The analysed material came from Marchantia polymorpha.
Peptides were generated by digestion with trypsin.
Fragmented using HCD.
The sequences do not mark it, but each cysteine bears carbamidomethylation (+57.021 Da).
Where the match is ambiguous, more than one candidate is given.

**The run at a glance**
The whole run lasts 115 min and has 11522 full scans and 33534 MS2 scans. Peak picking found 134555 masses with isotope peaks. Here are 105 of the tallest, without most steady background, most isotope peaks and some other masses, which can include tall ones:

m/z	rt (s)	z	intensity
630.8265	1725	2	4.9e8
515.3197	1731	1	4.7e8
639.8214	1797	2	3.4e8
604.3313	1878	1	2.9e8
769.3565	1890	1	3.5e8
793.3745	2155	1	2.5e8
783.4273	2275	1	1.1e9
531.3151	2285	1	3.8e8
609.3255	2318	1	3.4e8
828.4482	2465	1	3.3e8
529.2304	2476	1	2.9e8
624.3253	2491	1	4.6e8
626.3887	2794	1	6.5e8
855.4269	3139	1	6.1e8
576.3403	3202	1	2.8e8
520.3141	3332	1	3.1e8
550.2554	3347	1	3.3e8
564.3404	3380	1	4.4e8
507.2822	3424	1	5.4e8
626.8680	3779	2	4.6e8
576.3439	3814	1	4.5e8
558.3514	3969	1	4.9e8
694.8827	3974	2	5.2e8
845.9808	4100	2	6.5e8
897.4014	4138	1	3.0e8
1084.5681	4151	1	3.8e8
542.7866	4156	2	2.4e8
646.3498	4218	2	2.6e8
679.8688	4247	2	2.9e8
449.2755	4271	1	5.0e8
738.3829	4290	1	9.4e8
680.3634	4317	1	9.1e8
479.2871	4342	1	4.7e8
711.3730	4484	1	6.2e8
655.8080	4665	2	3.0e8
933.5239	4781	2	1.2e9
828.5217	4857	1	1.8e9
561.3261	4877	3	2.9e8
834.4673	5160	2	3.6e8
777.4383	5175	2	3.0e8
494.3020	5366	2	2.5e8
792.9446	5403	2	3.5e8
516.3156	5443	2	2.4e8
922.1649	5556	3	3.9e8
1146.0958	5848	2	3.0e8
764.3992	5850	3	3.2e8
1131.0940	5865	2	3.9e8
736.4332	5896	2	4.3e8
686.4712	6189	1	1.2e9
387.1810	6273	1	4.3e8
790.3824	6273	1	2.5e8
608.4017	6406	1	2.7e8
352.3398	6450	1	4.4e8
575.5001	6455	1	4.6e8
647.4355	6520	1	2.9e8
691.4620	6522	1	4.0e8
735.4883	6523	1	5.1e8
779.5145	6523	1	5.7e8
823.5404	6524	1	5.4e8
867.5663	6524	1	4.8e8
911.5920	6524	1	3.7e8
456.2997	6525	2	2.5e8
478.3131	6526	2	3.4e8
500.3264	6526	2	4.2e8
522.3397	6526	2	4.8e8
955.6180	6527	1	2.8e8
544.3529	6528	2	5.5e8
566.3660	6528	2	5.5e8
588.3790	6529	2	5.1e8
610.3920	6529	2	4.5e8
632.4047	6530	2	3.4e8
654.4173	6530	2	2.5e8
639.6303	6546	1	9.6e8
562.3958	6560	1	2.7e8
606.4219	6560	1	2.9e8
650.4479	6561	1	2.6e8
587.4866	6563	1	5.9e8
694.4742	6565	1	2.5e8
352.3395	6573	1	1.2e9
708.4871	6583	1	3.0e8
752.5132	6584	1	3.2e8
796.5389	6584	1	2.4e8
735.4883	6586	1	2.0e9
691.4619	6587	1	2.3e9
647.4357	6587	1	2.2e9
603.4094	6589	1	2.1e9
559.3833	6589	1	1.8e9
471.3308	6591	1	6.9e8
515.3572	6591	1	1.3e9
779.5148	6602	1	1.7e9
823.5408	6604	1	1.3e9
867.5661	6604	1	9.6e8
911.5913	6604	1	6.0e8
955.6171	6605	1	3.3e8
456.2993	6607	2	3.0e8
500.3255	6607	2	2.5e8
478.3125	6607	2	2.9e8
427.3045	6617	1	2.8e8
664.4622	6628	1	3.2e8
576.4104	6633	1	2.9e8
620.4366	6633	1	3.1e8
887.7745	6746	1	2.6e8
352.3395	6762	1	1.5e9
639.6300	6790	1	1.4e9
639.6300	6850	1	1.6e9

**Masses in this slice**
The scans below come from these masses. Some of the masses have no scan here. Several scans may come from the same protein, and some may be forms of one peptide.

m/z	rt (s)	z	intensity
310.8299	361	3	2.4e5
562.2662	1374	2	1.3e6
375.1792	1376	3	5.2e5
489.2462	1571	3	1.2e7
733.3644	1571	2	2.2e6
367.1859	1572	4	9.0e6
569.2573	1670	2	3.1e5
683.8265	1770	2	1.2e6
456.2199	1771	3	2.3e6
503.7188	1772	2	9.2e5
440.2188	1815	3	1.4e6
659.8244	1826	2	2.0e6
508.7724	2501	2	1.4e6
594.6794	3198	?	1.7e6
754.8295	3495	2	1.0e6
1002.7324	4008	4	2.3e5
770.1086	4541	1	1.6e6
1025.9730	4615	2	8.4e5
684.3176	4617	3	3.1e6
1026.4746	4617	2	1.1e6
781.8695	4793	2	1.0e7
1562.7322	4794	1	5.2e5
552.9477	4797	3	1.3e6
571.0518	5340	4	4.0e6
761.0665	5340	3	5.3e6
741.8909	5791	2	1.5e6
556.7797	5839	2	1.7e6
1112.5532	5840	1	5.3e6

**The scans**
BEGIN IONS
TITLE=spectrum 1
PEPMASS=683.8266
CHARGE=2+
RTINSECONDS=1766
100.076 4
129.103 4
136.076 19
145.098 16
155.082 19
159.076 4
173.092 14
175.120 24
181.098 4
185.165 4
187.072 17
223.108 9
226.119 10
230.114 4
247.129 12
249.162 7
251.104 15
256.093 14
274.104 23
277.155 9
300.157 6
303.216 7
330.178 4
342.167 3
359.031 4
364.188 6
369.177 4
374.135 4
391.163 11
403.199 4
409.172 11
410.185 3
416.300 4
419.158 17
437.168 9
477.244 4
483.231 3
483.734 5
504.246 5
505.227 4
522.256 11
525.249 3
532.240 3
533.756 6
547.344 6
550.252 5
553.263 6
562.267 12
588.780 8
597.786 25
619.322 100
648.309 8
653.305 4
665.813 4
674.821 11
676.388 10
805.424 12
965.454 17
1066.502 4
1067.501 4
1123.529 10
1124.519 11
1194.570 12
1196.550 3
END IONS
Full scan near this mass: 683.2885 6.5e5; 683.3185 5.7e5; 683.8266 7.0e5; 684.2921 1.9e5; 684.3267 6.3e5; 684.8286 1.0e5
Peptide call: ATAGTCEEMLKR
How sure: 99%
From: Ribulose bisphosphate carboxylase large chain (rbcL, X2KVH6)
Peak annotations: 175.120 -> y1, 303.216 -> y2, 416.300 -> y3, 547.344 -> y4, 676.388 -> y5, 805.424 -> y6, 965.454 -> y7, 483.231 -> y7++, 1066.502 -> y8, 533.756 -> y8++, 1123.529 -> y9, 562.267 -> y9++, 1194.570 -> y10, 597.786 -> y10++, 648.309 -> y11++, 173.092 -> b2, 525.249 -> y8-NH3++, 553.263 -> y9-H2O++, 588.780 -> y10-H2O++, 155.082 -> b2-H2O, 226.119 -> b3-H2O, 145.098 -> a2, 674.821 -> prec-H2O++, 230.114 -> internal TAG, 1067.501 -> y8 isotope

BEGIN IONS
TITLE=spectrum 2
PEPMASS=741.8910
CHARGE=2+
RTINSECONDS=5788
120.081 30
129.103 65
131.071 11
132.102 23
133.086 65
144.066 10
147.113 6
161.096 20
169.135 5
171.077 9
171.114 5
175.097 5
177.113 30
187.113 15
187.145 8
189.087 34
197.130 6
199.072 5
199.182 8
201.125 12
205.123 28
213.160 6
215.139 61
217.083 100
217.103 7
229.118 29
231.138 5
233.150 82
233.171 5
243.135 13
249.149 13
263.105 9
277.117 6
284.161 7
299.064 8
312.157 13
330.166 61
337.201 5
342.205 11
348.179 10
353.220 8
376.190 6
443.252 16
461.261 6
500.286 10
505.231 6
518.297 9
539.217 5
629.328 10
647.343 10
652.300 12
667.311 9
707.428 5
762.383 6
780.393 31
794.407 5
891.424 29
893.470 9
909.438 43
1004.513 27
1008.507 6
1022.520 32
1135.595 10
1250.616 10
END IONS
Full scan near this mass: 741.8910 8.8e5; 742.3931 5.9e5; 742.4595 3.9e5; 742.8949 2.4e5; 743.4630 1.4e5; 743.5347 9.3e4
Peptide call: EIKFEFDIIDTL
How sure: 99%
From: Ribulose bisphosphate carboxylase large chain (rbcL, X2KVH6)
Peak annotations: 132.102 -> y1, 233.150 -> y2, 348.179 -> y3, 461.261 -> y4, 243.135 -> b2, 518.297 -> b4, 647.343 -> b5, 794.407 -> b6, 909.438 -> b7, 1022.520 -> b8, 1135.595 -> b9, 1250.616 -> b10, 330.166 -> y3-H2O, 443.252 -> y4-H2O, 353.220 -> b3-H2O, 500.286 -> b4-H2O, 629.328 -> b5-H2O, 891.424 -> b7-H2O, 1004.513 -> b8-H2O, 215.139 -> a2, 189.087 -> internal DT-CO, 199.072 -> internal DT-H2O, 201.125 -> internal DI-CO, 217.083 -> internal DT, 229.118 -> internal DI, 263.105 -> internal FD, 277.117 -> internal FE, 342.205 -> internal DII, 376.190 -> internal FDI, 505.231 -> internal EFDI, 539.217 -> internal FEFD, 120.081 -> F immonium

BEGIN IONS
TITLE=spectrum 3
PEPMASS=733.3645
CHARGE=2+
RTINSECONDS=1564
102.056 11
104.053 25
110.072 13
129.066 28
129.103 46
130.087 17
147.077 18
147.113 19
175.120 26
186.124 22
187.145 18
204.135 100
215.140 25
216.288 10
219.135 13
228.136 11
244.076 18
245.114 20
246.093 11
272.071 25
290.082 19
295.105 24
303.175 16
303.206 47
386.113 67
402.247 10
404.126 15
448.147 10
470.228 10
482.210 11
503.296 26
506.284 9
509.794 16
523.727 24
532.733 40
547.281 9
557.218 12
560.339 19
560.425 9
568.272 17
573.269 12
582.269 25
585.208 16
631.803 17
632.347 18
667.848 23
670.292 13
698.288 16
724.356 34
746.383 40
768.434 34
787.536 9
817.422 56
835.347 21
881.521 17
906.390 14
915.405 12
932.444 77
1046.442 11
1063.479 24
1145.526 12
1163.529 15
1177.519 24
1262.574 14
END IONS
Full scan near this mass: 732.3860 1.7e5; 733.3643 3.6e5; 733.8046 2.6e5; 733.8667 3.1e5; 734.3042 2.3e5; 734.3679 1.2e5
Peptide call: MSGGDHIHAGTVVGK
How sure: 99%
From: Ribulose bisphosphate carboxylase large chain (rbcL, X2KVH6)
Peak annotations: 147.113 -> y1, 204.135 -> y2, 303.206 -> y3, 560.339 -> y6, 768.434 -> y8, 881.521 -> y9, 509.794 -> y10++, 667.848 -> y14++, 448.147 -> b5, 585.208 -> b6, 698.288 -> b7, 835.347 -> b8, 906.390 -> b9, 482.210 -> b10++, 532.733 -> b11++, 1163.529 -> b12, 582.269 -> b12++, 631.803 -> b13++, 129.103 -> y1-H2O, 130.087 -> y1-NH3, 186.124 -> y2-H2O, 1046.442 -> b11-H2O, 523.727 -> b11-H2O++, 1145.526 -> b12-H2O, 573.269 -> b12-H2O++, 557.218 -> a6, 724.356 -> prec-H2O++, 129.066 -> internal AG, 104.053 -> M immonium, 110.072 -> H immonium
Probable co-eluting peptide: ECNMDANETVQR, charge 2, m/z 733.80; its peaks: 175.120 -> y1, 290.082 -> b2, 303.175 -> y2, 402.247 -> y3, 404.126 -> b3, 503.296 -> y4, 746.383 -> y6, 817.422 -> y7, 932.444 -> y8, 1063.479 -> y9

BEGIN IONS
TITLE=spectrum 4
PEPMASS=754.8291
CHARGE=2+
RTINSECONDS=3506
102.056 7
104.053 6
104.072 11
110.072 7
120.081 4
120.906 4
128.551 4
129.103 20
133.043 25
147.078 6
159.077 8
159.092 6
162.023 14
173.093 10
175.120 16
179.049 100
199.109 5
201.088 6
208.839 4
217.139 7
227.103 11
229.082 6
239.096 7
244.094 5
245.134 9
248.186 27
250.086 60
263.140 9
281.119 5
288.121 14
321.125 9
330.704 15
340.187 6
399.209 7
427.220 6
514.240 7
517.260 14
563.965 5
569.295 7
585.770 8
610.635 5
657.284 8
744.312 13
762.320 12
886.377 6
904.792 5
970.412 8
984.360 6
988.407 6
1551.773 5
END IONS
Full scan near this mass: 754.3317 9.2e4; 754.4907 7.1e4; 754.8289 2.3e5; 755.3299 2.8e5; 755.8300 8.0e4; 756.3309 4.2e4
Peptide call: EACKWSPELSAAC
How sure: 99%
From: Ribulose bisphosphate carboxylase large chain (rbcL, X2KVH6)
Peak annotations: 179.049 -> y1, 250.086 -> y2, 321.125 -> y3, 201.088 -> b2, 762.320 -> b6, 988.407 -> b8, 657.284 -> b5-H2O, 744.312 -> b6-H2O, 970.412 -> b8-H2O, 585.770 -> b10-H2O++, 102.056 -> a1, 173.093 -> a2, 159.077 -> internal SA, 199.109 -> internal PE-CO, 227.103 -> internal PE, 340.187 -> internal PEL, 427.220 -> internal SPEL, 569.295 -> internal PELSAA, 133.043 -> C(cam) immonium, 159.092 -> W immonium

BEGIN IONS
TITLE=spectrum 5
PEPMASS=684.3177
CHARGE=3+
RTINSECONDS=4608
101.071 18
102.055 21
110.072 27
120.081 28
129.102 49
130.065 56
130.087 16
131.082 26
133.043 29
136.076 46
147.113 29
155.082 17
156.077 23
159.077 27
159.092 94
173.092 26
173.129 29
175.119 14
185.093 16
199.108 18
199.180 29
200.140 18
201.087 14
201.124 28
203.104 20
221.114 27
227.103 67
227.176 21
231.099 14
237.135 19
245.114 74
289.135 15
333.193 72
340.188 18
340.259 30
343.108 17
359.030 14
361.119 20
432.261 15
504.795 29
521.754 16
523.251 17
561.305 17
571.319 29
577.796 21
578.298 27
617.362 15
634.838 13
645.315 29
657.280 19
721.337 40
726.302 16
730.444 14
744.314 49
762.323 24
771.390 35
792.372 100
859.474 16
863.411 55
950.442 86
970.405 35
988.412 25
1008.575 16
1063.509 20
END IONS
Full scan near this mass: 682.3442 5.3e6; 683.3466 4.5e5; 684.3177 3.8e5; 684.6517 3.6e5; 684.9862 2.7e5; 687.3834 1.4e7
Relative to scan 4, the neutral mass is about 542.29 Da heavier. Recurring here: scan 4's b2 and b6. Shifted by that mass: that scan's y1 to 721.337 (y5 here), y2 to 792.372 (y6 here), y3 to 863.411 (y7 here).
Peptide call: EACKWSPELSAACEVWK
How sure: 99%
From: Ribulose bisphosphate carboxylase large chain (rbcL, X2KVH6)
Peak annotations: 147.113 -> y1, 333.193 -> y2, 432.261 -> y3, 561.305 -> y4, 721.337 -> y5, 792.372 -> y6, 863.411 -> y7, 950.442 -> y8, 645.315 -> y11++, 201.087 -> b2, 361.119 -> b3, 245.114 -> b4++, 762.323 -> b6, 129.102 -> y1-H2O, 130.087 -> y1-NH3, 343.108 -> b3-H2O, 657.280 -> b5-H2O, 744.314 -> b6-H2O, 970.405 -> b8-H2O, 102.055 -> a1, 173.092 -> a2, 131.082 -> internal SA-CO, 159.077 -> internal SA, 173.129 -> internal LS-CO, 185.093 -> internal SP, 199.108 -> internal PE-CO, 201.124 -> internal LS, 227.103 -> internal PE, 289.135 -> internal CK, 340.188 -> internal PEL, 133.043 -> C(cam) immonium, 159.092 -> W immonium

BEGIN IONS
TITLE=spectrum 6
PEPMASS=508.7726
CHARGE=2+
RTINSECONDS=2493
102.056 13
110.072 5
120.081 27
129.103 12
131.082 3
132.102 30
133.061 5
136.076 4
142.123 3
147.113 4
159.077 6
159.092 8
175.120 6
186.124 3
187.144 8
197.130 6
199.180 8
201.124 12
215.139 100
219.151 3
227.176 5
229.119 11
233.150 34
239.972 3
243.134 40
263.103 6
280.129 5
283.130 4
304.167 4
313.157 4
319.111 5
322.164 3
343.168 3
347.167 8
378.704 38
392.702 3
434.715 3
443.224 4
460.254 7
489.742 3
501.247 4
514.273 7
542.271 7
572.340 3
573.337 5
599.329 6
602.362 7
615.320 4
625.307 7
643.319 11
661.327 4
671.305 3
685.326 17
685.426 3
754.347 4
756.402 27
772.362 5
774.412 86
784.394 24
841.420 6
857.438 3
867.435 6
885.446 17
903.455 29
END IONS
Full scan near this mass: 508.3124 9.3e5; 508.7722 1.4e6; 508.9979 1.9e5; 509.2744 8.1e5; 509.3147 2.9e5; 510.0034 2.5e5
Peptide call: LEGDRNVTL
How sure: 99%
From: Ribulose bisphosphate carboxylase large chain (rbcL, X2KVH6)
Peak annotations: 132.102 -> y1, 233.150 -> y2, 602.362 -> y5, 774.412 -> y7, 903.455 -> y8, 243.134 -> b2, 685.326 -> b6, 343.168 -> b6++, 784.394 -> b7, 392.702 -> b7++, 885.446 -> b8, 443.224 -> b8++, 756.402 -> y7-H2O, 378.704 -> y7-H2O++, 867.435 -> b8-H2O, 434.715 -> b8-NH3++, 215.139 -> a2, 201.124 -> internal VT, 102.056 -> E immonium

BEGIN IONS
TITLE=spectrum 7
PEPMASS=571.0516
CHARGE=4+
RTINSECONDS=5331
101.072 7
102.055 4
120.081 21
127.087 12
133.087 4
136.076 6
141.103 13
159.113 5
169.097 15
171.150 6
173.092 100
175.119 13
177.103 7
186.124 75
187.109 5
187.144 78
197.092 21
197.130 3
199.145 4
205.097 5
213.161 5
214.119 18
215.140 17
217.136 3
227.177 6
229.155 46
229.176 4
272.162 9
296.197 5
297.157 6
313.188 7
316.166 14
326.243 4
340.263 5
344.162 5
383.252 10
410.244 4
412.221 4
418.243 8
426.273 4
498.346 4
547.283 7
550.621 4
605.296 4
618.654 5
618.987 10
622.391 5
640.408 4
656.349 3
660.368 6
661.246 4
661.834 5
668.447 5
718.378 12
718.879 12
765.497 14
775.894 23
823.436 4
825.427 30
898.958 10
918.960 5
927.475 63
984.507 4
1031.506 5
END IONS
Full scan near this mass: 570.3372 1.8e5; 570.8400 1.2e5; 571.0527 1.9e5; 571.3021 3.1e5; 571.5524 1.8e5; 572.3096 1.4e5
Peptide call: NVTLGFVDLLRDDYIEKDR
How sure: 99%
From: Ribulose bisphosphate carboxylase large chain (rbcL, X2KVH6)
Peak annotations: 175.119 -> y1, 418.243 -> y3, 547.283 -> y4, 660.368 -> y5, 823.436 -> y6, 412.221 -> y6++, 605.296 -> y9++, 661.834 -> y10++, 718.378 -> y11++, 775.894 -> y12++, 825.427 -> y13++, 550.621 -> y13+++, 898.958 -> y14++, 927.475 -> y15++, 618.654 -> y15+++, 656.349 -> y16+++, 214.119 -> b2, 918.960 -> y15-NH3++, 197.092 -> b2-NH3, 297.157 -> b3-H2O, 410.244 -> b4-H2O, 186.124 -> a2, 177.103 -> internal GF-CO, 187.144 -> internal TL-CO, 197.130 -> internal TL-H2O, 205.097 -> internal GF, 215.140 -> internal TL, 227.177 -> internal LL, 272.162 -> internal TLG, 102.055 -> E immonium, 120.081 -> F immonium, 136.076 -> Y immonium, 618.987 -> y15+++ isotope, 718.879 -> y11++ isotope

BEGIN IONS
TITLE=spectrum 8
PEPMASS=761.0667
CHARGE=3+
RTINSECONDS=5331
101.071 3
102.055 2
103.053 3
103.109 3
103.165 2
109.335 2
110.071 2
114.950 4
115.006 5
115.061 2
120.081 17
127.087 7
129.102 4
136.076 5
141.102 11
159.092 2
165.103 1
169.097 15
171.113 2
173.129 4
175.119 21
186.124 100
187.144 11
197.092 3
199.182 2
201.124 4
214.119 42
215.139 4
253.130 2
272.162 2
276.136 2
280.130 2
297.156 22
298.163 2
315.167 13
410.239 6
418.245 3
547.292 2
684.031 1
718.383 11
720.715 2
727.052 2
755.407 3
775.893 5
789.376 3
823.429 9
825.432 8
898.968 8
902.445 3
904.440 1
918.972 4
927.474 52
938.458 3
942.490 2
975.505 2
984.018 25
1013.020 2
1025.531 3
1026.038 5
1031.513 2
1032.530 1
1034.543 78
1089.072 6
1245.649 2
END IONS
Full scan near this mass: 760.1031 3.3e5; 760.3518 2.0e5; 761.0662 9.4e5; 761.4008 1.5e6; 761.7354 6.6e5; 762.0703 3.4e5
The same neutral mass as scan 7, in a different charge state and at about the same time. Recurring here: that scan's y3, y4, y6, y11++, y12++, y13++, y14++ and y15++.
Peptide call: NVTLGFVDLLRDDYIEKDR
How sure: 99%
From: Ribulose bisphosphate carboxylase large chain (rbcL, X2KVH6)
Peak annotations: 175.119 -> y1, 418.245 -> y3, 547.292 -> y4, 823.429 -> y6, 938.458 -> y7, 718.383 -> y11++, 775.893 -> y12++, 825.432 -> y13++, 898.968 -> y14++, 927.474 -> y15++, 984.018 -> y16++, 1034.543 -> y17++, 214.119 -> b2, 315.167 -> b3, 918.972 -> y15-NH3++, 975.505 -> y16-NH3++, 1025.531 -> y17-H2O++, 1026.038 -> y17-NH3++, 197.092 -> b2-NH3, 297.156 -> b3-H2O, 410.239 -> b4-H2O, 942.490 -> b9-NH3, 186.124 -> a2, 171.113 -> internal LG, 173.129 -> internal VT-CO, 187.144 -> internal TL-CO, 201.124 -> internal VT, 215.139 -> internal TL, 272.162 -> internal TLG, 102.055 -> E immonium, 120.081 -> F immonium, 136.076 -> Y immonium

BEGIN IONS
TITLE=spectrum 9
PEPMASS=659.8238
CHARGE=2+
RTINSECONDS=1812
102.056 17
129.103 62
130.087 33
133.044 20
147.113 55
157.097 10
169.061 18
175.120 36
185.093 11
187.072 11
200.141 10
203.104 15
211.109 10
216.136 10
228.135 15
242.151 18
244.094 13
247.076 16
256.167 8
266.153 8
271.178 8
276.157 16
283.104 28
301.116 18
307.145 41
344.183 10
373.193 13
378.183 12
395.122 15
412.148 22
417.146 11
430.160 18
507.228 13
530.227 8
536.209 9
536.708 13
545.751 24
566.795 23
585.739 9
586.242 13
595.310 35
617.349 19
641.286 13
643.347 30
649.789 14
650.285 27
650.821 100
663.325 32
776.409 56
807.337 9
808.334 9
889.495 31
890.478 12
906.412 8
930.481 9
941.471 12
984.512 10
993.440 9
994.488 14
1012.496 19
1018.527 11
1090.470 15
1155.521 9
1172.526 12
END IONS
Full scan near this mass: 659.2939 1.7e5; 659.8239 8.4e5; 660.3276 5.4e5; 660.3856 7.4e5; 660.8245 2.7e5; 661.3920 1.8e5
Peptide call: EGNEIIREACK
How sure: 99%
From: Ribulose bisphosphate carboxylase large chain (rbcL, X2KVH6)
Peak annotations: 147.113 -> y1, 307.145 -> y2, 378.183 -> y3, 507.228 -> y4, 663.325 -> y5, 776.409 -> y6, 889.495 -> y7, 1018.527 -> y8, 566.795 -> y9++, 595.310 -> y10++, 187.072 -> b2, 301.116 -> b3, 430.160 -> b4, 941.471 -> b8, 1012.496 -> b9, 1172.526 -> b10, 129.103 -> y1-H2O, 130.087 -> y1-NH3, 169.061 -> b2-H2O, 283.104 -> b3-H2O, 412.148 -> b4-H2O, 994.488 -> b9-H2O, 1155.521 -> b10-NH3, 102.056 -> a1, 984.512 -> a9, 650.821 -> prec-H2O++, 244.094 -> internal NE, 133.044 -> C(cam) immonium

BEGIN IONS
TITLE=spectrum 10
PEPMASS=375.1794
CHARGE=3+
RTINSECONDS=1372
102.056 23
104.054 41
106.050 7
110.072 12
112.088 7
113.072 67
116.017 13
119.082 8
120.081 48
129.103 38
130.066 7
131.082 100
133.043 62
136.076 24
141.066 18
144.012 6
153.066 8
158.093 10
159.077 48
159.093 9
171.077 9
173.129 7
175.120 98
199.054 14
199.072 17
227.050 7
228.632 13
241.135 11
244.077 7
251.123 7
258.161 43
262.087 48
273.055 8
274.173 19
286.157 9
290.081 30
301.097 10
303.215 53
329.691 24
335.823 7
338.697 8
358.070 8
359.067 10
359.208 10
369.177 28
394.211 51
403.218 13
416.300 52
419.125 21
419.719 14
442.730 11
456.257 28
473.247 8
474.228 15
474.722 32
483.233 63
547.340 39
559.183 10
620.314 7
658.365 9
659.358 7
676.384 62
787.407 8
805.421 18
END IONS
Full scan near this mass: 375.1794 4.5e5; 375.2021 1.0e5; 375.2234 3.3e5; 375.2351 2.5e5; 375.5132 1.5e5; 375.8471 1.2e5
Against scan 1, the neutral mass is about 243.12 Da lighter. Shared peaks include that scan's y1, y2, y3, y4, y5, y6 and y7++.
Peptide call: GTCEEMLKR
How sure: 99%
From: Ribulose bisphosphate carboxylase large chain (rbcL, X2KVH6)
Peak annotations: 175.120 -> y1, 303.215 -> y2, 416.300 -> y3, 547.340 -> y4, 274.173 -> y4++, 676.384 -> y5, 338.697 -> y5++, 805.421 -> y6, 403.218 -> y6++, 483.233 -> y7++, 159.077 -> b2, 158.093 -> y1-NH3, 659.358 -> y5-NH3, 329.691 -> y5-H2O++, 394.211 -> y6-H2O++, 474.228 -> y7-H2O++, 474.722 -> y7-NH3++, 141.066 -> b2-H2O, 301.097 -> b3-H2O, 559.183 -> b5-H2O, 131.082 -> a2, 369.177 -> prec-H2O+++, 244.077 -> internal TC-H2O, 262.087 -> internal TC, 290.081 -> internal CE, 419.125 -> internal CEE, 102.056 -> E immonium, 104.054 -> M immonium, 112.088 -> R-NH3 immonium, 133.043 -> C(cam) immonium

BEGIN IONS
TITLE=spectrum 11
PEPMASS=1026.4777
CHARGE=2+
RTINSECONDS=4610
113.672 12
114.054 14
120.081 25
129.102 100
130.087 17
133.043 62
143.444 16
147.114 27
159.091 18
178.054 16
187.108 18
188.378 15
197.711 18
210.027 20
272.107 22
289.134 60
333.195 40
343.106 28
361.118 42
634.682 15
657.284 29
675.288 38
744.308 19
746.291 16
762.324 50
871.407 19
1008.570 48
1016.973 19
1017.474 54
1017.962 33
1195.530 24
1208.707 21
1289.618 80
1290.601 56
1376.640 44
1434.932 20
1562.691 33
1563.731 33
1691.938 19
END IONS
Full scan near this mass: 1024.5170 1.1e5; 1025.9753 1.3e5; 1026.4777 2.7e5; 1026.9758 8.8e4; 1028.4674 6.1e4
Peptide call: EACKWSPELSAACEVWK as its M+1 isotope
How sure: 90%
From: Ribulose bisphosphate carboxylase large chain (rbcL, X2KVH6)
Peak annotations: 147.114 -> y1, 333.195 -> y2, 1289.618 -> y11, 1376.640 -> y12, 361.118 -> b3, 675.288 -> b5, 762.324 -> b6, 129.102 -> y1-H2O, 130.087 -> y1-NH3, 343.106 -> b3-H2O, 657.284 -> b5-H2O, 744.308 -> b6-H2O, 1016.973 -> prec-H2O++, 1017.474 -> prec-NH3++, 289.134 -> internal CK, 133.043 -> C(cam) immonium, 159.091 -> W immonium

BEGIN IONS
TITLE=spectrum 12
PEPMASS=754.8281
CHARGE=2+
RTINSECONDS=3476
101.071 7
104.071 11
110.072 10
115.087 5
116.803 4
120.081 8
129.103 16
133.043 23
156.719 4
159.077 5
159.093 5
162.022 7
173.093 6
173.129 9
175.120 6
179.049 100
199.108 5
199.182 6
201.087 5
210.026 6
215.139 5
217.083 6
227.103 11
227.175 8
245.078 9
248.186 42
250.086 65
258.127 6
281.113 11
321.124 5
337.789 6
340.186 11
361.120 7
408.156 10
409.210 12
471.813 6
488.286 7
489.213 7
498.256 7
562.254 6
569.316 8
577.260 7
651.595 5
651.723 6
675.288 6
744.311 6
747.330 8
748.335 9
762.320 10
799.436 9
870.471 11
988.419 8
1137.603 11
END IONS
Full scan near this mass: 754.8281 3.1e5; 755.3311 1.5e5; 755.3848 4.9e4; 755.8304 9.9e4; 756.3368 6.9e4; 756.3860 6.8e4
The same precursor as scan 4. The peaks in common include that scan's b2, b6, b8, y1, y2 and y3.
Peptide call: EACKWSPELSAAC
How sure: 99%
From: Ribulose bisphosphate carboxylase large chain (rbcL, X2KVH6)
Peak annotations: 179.049 -> y1, 250.086 -> y2, 321.124 -> y3, 408.156 -> y4, 747.330 -> y7, 201.087 -> b2, 361.120 -> b3, 489.213 -> b4, 675.288 -> b5, 762.320 -> b6, 988.419 -> b8, 744.311 -> b6-H2O, 173.093 -> a2, 159.077 -> internal SA, 199.108 -> internal PE-CO, 227.103 -> internal PE, 340.186 -> internal PEL, 498.256 -> internal PELSA, 133.043 -> C(cam) immonium, 159.093 -> W immonium

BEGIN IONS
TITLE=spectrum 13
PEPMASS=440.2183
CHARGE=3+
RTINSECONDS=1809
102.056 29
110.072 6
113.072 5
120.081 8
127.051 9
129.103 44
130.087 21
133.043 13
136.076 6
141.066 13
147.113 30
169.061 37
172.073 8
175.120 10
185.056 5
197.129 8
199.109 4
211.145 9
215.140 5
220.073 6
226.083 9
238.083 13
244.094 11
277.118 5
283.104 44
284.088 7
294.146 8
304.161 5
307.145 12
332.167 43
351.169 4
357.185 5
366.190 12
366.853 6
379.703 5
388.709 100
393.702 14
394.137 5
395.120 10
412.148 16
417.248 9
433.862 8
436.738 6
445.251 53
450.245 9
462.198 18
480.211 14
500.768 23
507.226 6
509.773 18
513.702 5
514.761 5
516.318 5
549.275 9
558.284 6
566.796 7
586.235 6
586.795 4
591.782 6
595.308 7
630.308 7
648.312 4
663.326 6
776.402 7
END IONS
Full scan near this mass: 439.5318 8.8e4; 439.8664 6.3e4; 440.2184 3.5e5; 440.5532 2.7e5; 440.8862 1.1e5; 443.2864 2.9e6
Same neutral mass as scan 9, in a different charge state and at about the same time. The peaks in common include scan 9's y1, y2, y4, y5, y9++ and y10++.
Peptide call: EGNEIIREACK
How sure: 99%
From: Ribulose bisphosphate carboxylase large chain (rbcL, X2KVH6)
Peak annotations: 147.113 -> y1, 307.145 -> y2, 507.226 -> y4, 663.326 -> y5, 332.167 -> y5++, 388.709 -> y6++, 445.251 -> y7++, 509.773 -> y8++, 566.796 -> y9++, 595.308 -> y10++, 129.103 -> y1-H2O, 130.087 -> y1-NH3, 379.703 -> y6-H2O++, 436.738 -> y7-NH3++, 500.768 -> y8-H2O++, 558.284 -> y9-NH3++, 586.795 -> y10-NH3++, 169.061 -> b2-H2O, 283.104 -> b3-H2O, 284.088 -> b3-NH3, 412.148 -> b4-H2O, 102.056 -> a1, 172.073 -> internal GN, 226.083 -> internal NE-H2O, 244.094 -> internal NE, 133.043 -> C(cam) immonium

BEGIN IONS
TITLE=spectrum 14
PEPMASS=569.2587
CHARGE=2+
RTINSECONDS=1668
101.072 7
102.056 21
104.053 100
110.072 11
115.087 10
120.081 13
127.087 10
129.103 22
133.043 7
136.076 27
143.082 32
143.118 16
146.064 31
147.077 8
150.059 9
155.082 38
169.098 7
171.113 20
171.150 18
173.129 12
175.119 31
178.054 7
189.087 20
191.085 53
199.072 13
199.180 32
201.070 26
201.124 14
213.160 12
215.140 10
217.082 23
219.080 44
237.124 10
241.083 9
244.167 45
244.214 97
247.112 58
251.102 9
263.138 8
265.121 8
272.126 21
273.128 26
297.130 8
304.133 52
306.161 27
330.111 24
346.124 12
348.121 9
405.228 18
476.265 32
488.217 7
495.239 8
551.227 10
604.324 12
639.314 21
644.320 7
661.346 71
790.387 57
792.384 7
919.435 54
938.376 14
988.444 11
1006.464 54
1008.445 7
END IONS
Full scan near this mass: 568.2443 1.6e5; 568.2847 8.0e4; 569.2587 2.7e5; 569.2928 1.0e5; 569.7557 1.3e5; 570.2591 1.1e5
Peptide call: MSEEGQAVMR
How sure: 90%
From: DUF4005 domain-containing protein (AXG93_1062s1190, A0A176W4N4)
Peak annotations: 175.119 -> y1, 306.161 -> y2, 405.228 -> y3, 476.265 -> y4, 604.324 -> y5, 661.346 -> y6, 790.387 -> y7, 919.435 -> y8, 1006.464 -> y9, 219.080 -> b2, 348.121 -> b3, 644.320 -> y6-NH3, 988.444 -> y9-H2O, 201.070 -> b2-H2O, 330.111 -> b3-H2O, 191.085 -> a2, 143.118 -> internal AV-CO, 171.113 -> internal AV, 189.087 -> internal SE-CO, 199.072 -> internal SE-H2O, 217.082 -> internal SE, 346.124 -> internal SEE, 101.072 -> Q immonium, 102.056 -> E immonium, 104.053 -> M immonium

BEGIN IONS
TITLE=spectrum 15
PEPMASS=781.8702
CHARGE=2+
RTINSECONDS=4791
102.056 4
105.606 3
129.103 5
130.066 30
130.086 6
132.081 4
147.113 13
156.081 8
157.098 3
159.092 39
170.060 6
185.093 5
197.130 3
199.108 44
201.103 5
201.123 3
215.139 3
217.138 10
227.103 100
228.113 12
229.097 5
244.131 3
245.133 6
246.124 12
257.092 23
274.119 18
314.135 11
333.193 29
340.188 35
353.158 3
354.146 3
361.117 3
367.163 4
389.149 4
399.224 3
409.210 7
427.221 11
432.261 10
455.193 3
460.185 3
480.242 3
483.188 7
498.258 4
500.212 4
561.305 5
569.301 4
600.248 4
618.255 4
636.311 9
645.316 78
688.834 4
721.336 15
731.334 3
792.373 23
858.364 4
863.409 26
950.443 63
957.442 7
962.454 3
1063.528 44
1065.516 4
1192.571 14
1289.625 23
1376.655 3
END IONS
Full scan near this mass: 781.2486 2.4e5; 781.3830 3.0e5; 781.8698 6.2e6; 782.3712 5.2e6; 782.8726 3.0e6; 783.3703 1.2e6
Against scan 5, the neutral mass is about 488.21 Da lighter. Recurring here: scan 5's y2, y3, y4, y5, y6, y7, y8 and y11++. Moved by the same mass: scan 5's b6 to 274.119 (b2 here).
Peptide call: WSPELSAACEVWK
How sure: 99%
From: Ribulose bisphosphate carboxylase large chain (rbcL, X2KVH6)
Peak annotations: 147.113 -> y1, 333.193 -> y2, 432.261 -> y3, 561.305 -> y4, 721.336 -> y5, 792.373 -> y6, 863.409 -> y7, 950.443 -> y8, 1063.528 -> y9, 1192.571 -> y10, 1289.625 -> y11, 645.316 -> y11++, 1376.655 -> y12, 688.834 -> y12++, 274.119 -> b2, 500.212 -> b4, 129.103 -> y1-H2O, 130.086 -> y1-NH3, 636.311 -> y11-H2O++, 353.158 -> b3-H2O, 246.124 -> a2, 157.098 -> internal SP-CO, 185.093 -> internal SP, 199.108 -> internal PE-CO, 201.123 -> internal LS, 227.103 -> internal PE, 314.135 -> internal SPE, 340.188 -> internal PEL, 361.117 -> internal ACE, 389.149 -> internal CEV, 427.221 -> internal SPEL, 460.185 -> internal ACEV, 498.258 -> internal PELSA, 102.056 -> E immonium, 159.092 -> W immonium

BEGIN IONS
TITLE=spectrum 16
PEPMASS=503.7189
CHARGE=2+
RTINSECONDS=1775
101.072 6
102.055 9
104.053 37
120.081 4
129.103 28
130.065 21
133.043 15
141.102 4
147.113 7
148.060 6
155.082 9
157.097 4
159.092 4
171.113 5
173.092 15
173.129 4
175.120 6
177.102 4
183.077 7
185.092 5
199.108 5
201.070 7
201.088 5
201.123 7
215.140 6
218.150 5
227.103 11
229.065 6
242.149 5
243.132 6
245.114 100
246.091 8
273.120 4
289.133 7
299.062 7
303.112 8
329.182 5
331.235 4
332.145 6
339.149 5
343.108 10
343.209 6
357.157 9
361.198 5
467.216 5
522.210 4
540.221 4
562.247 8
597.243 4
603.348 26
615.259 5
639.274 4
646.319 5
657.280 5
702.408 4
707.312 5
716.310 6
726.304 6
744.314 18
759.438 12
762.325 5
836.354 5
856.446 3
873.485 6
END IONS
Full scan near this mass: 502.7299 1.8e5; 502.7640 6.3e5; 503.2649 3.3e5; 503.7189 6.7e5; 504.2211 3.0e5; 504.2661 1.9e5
Relative to scan 12, this peptide measures about 502.22 Da lighter. Recurring here: that scan's b2 and b6. Shifted by that mass: scan 12's y7 to 245.114 (y2 here).
Peptide call: EACKWSPE
How sure: 98%
From: Ribulose bisphosphate carboxylase large chain (rbcL, X2KVH6)
Peak annotations: 148.060 -> y1, 245.114 -> y2, 332.145 -> y3, 646.319 -> y5, 201.088 -> b2, 762.325 -> b6, 227.103 -> y2-H2O, 183.077 -> b2-H2O, 343.108 -> b3-H2O, 657.280 -> b5-H2O, 744.314 -> b6-H2O, 102.055 -> a1, 173.092 -> a2, 562.247 -> internal CKWS, 133.043 -> C(cam) immonium, 159.092 -> W immonium

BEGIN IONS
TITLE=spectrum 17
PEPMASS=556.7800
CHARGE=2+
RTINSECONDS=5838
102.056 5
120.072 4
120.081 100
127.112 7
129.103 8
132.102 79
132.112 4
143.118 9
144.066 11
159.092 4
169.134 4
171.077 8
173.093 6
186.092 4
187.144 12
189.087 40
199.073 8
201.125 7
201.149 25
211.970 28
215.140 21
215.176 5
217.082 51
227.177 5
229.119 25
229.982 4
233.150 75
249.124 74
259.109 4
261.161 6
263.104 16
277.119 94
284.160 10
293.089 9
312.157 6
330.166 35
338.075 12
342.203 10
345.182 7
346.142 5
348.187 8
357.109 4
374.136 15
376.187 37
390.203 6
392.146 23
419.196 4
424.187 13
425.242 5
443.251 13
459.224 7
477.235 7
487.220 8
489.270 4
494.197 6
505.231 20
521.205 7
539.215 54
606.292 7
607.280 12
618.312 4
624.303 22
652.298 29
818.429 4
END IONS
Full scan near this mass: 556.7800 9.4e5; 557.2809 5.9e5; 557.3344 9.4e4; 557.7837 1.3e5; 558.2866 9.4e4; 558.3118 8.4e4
Compared with scan 2, the neutral mass is about 370.22 Da lighter. Recurring here: that scan's y1 and y2. Moved by the same mass: that scan's b5 to 277.119 (b2 here), b6 to 424.187 (b3 here), b7 to 539.215 (b4 here), b8 to 652.298 (b5 here).
Peptide call: FEFDIIDTL
How sure: 99%
From: Ribulose bisphosphate carboxylase large chain (rbcL, X2KVH6)
Peak annotations: 132.102 -> y1, 233.150 -> y2, 277.119 -> b2, 424.187 -> b3, 539.215 -> b4, 652.298 -> b5, 215.140 -> y2-H2O, 330.166 -> y3-H2O, 443.251 -> y4-H2O, 818.429 -> y7-H2O, 259.109 -> b2-H2O, 521.205 -> b4-H2O, 249.124 -> a2, 624.303 -> a5, 189.087 -> internal DT-CO, 199.073 -> internal DT-H2O, 201.125 -> internal DI-CO, 217.082 -> internal DT, 227.177 -> internal II, 229.119 -> internal DI, 263.104 -> internal FD, 342.203 -> internal DII, 374.136 -> internal EFD-H2O, 376.187 -> internal FDI, 392.146 -> internal EFD, 489.270 -> internal FDII, 505.231 -> internal EFDI, 102.056 -> E immonium, 120.081 -> F immonium

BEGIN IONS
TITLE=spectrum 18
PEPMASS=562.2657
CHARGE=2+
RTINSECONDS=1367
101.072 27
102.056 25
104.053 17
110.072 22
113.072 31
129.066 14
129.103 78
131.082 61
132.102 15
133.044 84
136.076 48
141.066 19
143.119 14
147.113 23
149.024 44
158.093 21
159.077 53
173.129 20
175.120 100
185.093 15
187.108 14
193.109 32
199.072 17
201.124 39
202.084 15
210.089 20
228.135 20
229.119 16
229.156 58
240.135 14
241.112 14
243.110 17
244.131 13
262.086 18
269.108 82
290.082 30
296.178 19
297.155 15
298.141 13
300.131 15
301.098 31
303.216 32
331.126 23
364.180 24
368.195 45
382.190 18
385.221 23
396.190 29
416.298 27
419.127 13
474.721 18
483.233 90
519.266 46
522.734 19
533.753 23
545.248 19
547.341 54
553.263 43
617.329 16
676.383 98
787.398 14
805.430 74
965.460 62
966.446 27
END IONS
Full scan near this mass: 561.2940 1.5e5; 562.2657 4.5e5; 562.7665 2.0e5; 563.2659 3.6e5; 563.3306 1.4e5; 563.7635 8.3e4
The same neutral mass as scan 10, in a different charge state and at about the same time. The peaks in common include scan 10's b2, y1, y2, y3, y4, y5, y6 and y7++.
Peptide call: GTCEEMLKR
How sure: 99%
From: Ribulose bisphosphate carboxylase large chain (rbcL, X2KVH6)
Peak annotations: 175.120 -> y1, 303.216 -> y2, 416.298 -> y3, 547.341 -> y4, 676.383 -> y5, 805.430 -> y6, 965.460 -> y7, 483.233 -> y7++, 533.753 -> y8++, 159.077 -> b2, 158.093 -> y1-NH3, 474.721 -> y7-NH3++, 141.066 -> b2-H2O, 301.098 -> b3-H2O, 131.082 -> a2, 553.263 -> prec-H2O++, 262.086 -> internal TC, 290.082 -> internal CE, 419.127 -> internal CEE, 102.056 -> E immonium, 104.053 -> M immonium, 133.044 -> C(cam) immonium

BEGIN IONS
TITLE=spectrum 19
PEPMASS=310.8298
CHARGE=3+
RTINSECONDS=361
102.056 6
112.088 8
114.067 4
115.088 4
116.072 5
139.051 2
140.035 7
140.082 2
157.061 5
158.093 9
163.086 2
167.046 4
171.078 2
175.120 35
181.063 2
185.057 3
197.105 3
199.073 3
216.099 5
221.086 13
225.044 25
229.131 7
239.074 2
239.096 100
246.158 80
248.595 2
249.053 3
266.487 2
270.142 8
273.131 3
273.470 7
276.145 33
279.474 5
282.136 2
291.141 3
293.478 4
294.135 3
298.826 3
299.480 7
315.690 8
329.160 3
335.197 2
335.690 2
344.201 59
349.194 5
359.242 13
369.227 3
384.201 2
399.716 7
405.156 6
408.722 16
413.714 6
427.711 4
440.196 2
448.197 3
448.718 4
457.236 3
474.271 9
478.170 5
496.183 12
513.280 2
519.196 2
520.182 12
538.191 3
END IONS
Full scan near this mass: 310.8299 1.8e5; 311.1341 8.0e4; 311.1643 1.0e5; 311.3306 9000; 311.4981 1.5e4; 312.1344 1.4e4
Peptide call: NEGRDLAR
How sure: 99%
From: Ribulose bisphosphate carboxylase large chain (rbcL, X2KVH6)
Peak annotations: 175.120 -> y1, 246.158 -> y2, 359.242 -> y3, 474.271 -> y4, 315.690 -> y5++, 344.201 -> y6++, 408.722 -> y7++, 158.093 -> y1-NH3, 229.131 -> y2-NH3, 335.197 -> y6-H2O++, 335.690 -> y6-NH3++, 399.716 -> y7-H2O++, 440.196 -> b4-NH3, 216.099 -> a2, 329.160 -> internal GRD, 102.056 -> E immonium, 112.088 -> R-NH3 immonium

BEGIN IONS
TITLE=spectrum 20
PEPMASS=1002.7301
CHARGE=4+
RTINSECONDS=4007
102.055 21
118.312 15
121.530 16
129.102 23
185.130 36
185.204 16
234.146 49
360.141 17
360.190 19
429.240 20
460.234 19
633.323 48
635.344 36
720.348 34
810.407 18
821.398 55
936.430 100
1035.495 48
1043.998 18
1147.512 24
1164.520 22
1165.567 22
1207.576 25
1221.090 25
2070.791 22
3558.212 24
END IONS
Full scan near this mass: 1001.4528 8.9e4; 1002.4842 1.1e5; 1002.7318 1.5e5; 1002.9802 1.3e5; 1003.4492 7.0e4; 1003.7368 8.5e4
Peptide call: LALNEEASKGESGASPQDQN(deam)KVVSTATEEVDTSGNEVSK as its M+1 isotope
How sure: 20%
Other contenders: LALN(deam)EEASKGESGASPQDQNKVVSTATEEVDTSGNEVSK as its M+1 isotope - 20%; LALNEEASKGESGASPQDQNKVVSTATEEVDTSGNEVSK as its M+2 isotope - 5%; LALNEEASKGESGASPQ(deam)DQNKVVSTATEEVDTSGNEVSK as its M+1 isotope - 5%
The extra dalton could be deamidation or an isotope peak.
From: DUF4005 domain-containing protein (AXG93_1062s1190, A0A176W4N4), if the peptide is right
Peak annotations (top candidate): 234.146 -> y2, 633.323 -> y6, 720.348 -> y7, 821.398 -> y8, 936.430 -> y9, 1035.495 -> y10, 1164.520 -> y11, 185.130 -> b2, 1221.090 -> b24++, 129.102 -> y1-H2O, 1147.512 -> y11-NH3, 810.407 -> b8-H2O, 360.141 -> internal TEE, 102.055 -> E immonium

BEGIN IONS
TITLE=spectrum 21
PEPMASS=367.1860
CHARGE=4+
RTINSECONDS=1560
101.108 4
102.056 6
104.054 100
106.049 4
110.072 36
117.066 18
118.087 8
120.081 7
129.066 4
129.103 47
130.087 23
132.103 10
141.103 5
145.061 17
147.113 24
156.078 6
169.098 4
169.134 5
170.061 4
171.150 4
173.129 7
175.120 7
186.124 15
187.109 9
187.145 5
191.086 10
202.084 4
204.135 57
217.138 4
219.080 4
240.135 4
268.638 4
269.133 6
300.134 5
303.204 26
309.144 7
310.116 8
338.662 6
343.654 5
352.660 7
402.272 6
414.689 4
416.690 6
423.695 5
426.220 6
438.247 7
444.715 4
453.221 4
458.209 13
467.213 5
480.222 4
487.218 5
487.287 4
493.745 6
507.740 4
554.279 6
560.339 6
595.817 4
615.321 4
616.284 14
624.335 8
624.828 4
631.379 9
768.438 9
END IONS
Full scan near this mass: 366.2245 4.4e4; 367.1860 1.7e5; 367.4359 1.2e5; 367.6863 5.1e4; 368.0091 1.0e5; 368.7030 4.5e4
Same neutral mass as scan 3, in a different charge state and at about the same time. The peaks in common include scan 3's y1, y2, y3, y6 and y8.
Peptide call: MSGGDHIHAGTVVGK
How sure: 99%
From: Ribulose bisphosphate carboxylase large chain (rbcL, X2KVH6)
Peak annotations: 147.113 -> y1, 204.135 -> y2, 303.204 -> y3, 402.272 -> y4, 560.339 -> y6, 631.379 -> y7, 768.438 -> y8, 595.817 -> y12++, 624.335 -> y13++, 219.080 -> b2, 129.103 -> y1-H2O, 130.087 -> y1-NH3, 186.124 -> y2-H2O, 187.109 -> y2-NH3, 615.321 -> y13-H2O++, 191.086 -> a2, 117.066 -> internal SG-CO, 129.066 -> internal AG, 145.061 -> internal SG, 202.084 -> internal SGG, 310.116 -> internal GDH, 101.108 -> K immonium, 104.054 -> M immonium, 110.072 -> H immonium

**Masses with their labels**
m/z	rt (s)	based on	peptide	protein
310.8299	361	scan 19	NEGRDLAR	rbcL
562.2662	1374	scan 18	GTCEEMLKR	rbcL
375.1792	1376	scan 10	GTCEEMLKR	rbcL
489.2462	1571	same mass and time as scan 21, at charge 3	MSGGDHIHAGTVVGK	rbcL
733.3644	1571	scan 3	MSGGDHIHAGTVVGK	rbcL
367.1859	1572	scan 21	MSGGDHIHAGTVVGK	rbcL
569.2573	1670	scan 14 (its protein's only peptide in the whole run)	MSEEGQAVMR	DUF4005 domain-containing protein (A0A176W4N4) (rests on one peptide)
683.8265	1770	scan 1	ATAGTCEEMLKR	rbcL
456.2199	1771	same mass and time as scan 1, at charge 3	ATAGTCEEMLKR	rbcL
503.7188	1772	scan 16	EACKWSPE	rbcL
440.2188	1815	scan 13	EGNEIIREACK	rbcL
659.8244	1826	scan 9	EGNEIIREACK	rbcL
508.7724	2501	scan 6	LEGDRNVTL	rbcL
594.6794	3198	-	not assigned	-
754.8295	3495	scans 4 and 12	EACKWSPELSAAC	rbcL
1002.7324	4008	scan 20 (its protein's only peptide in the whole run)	LALNEEASKGESGASPQDQN(deam)KVVSTATEEVDTSGNEVSK as its M+1 isotope (only a guess)	DUF4005 domain-containing protein (A0A176W4N4), if the peptide is right (rests on one peptide)
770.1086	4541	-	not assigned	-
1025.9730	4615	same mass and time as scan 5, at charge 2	EACKWSPELSAACEVWK	rbcL
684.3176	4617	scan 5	EACKWSPELSAACEVWK	rbcL
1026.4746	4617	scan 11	EACKWSPELSAACEVWK as its M+1 isotope	rbcL
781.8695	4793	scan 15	WSPELSAACEVWK	rbcL
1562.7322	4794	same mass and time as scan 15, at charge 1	WSPELSAACEVWK	rbcL
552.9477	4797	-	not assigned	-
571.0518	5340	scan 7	NVTLGFVDLLRDDYIEKDR	rbcL
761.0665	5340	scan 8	NVTLGFVDLLRDDYIEKDR	rbcL
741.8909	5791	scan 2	EIKFEFDIIDTL	rbcL
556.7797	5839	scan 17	FEFDIIDTL	rbcL
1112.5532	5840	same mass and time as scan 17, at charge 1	FEFDIIDTL	rbcL

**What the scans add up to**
- Scans 1, 2, 3, 4, 5, 6, 7, 8, 9, 10, 11, 12, 13, 15, 16, 17, 18, 19 and 21: 13 peptides of Ribulose bisphosphate carboxylase large chain (rbcL, X2KVH6). These scans cover residues 242-253, 320-358 and 432-475 of its 475 residues.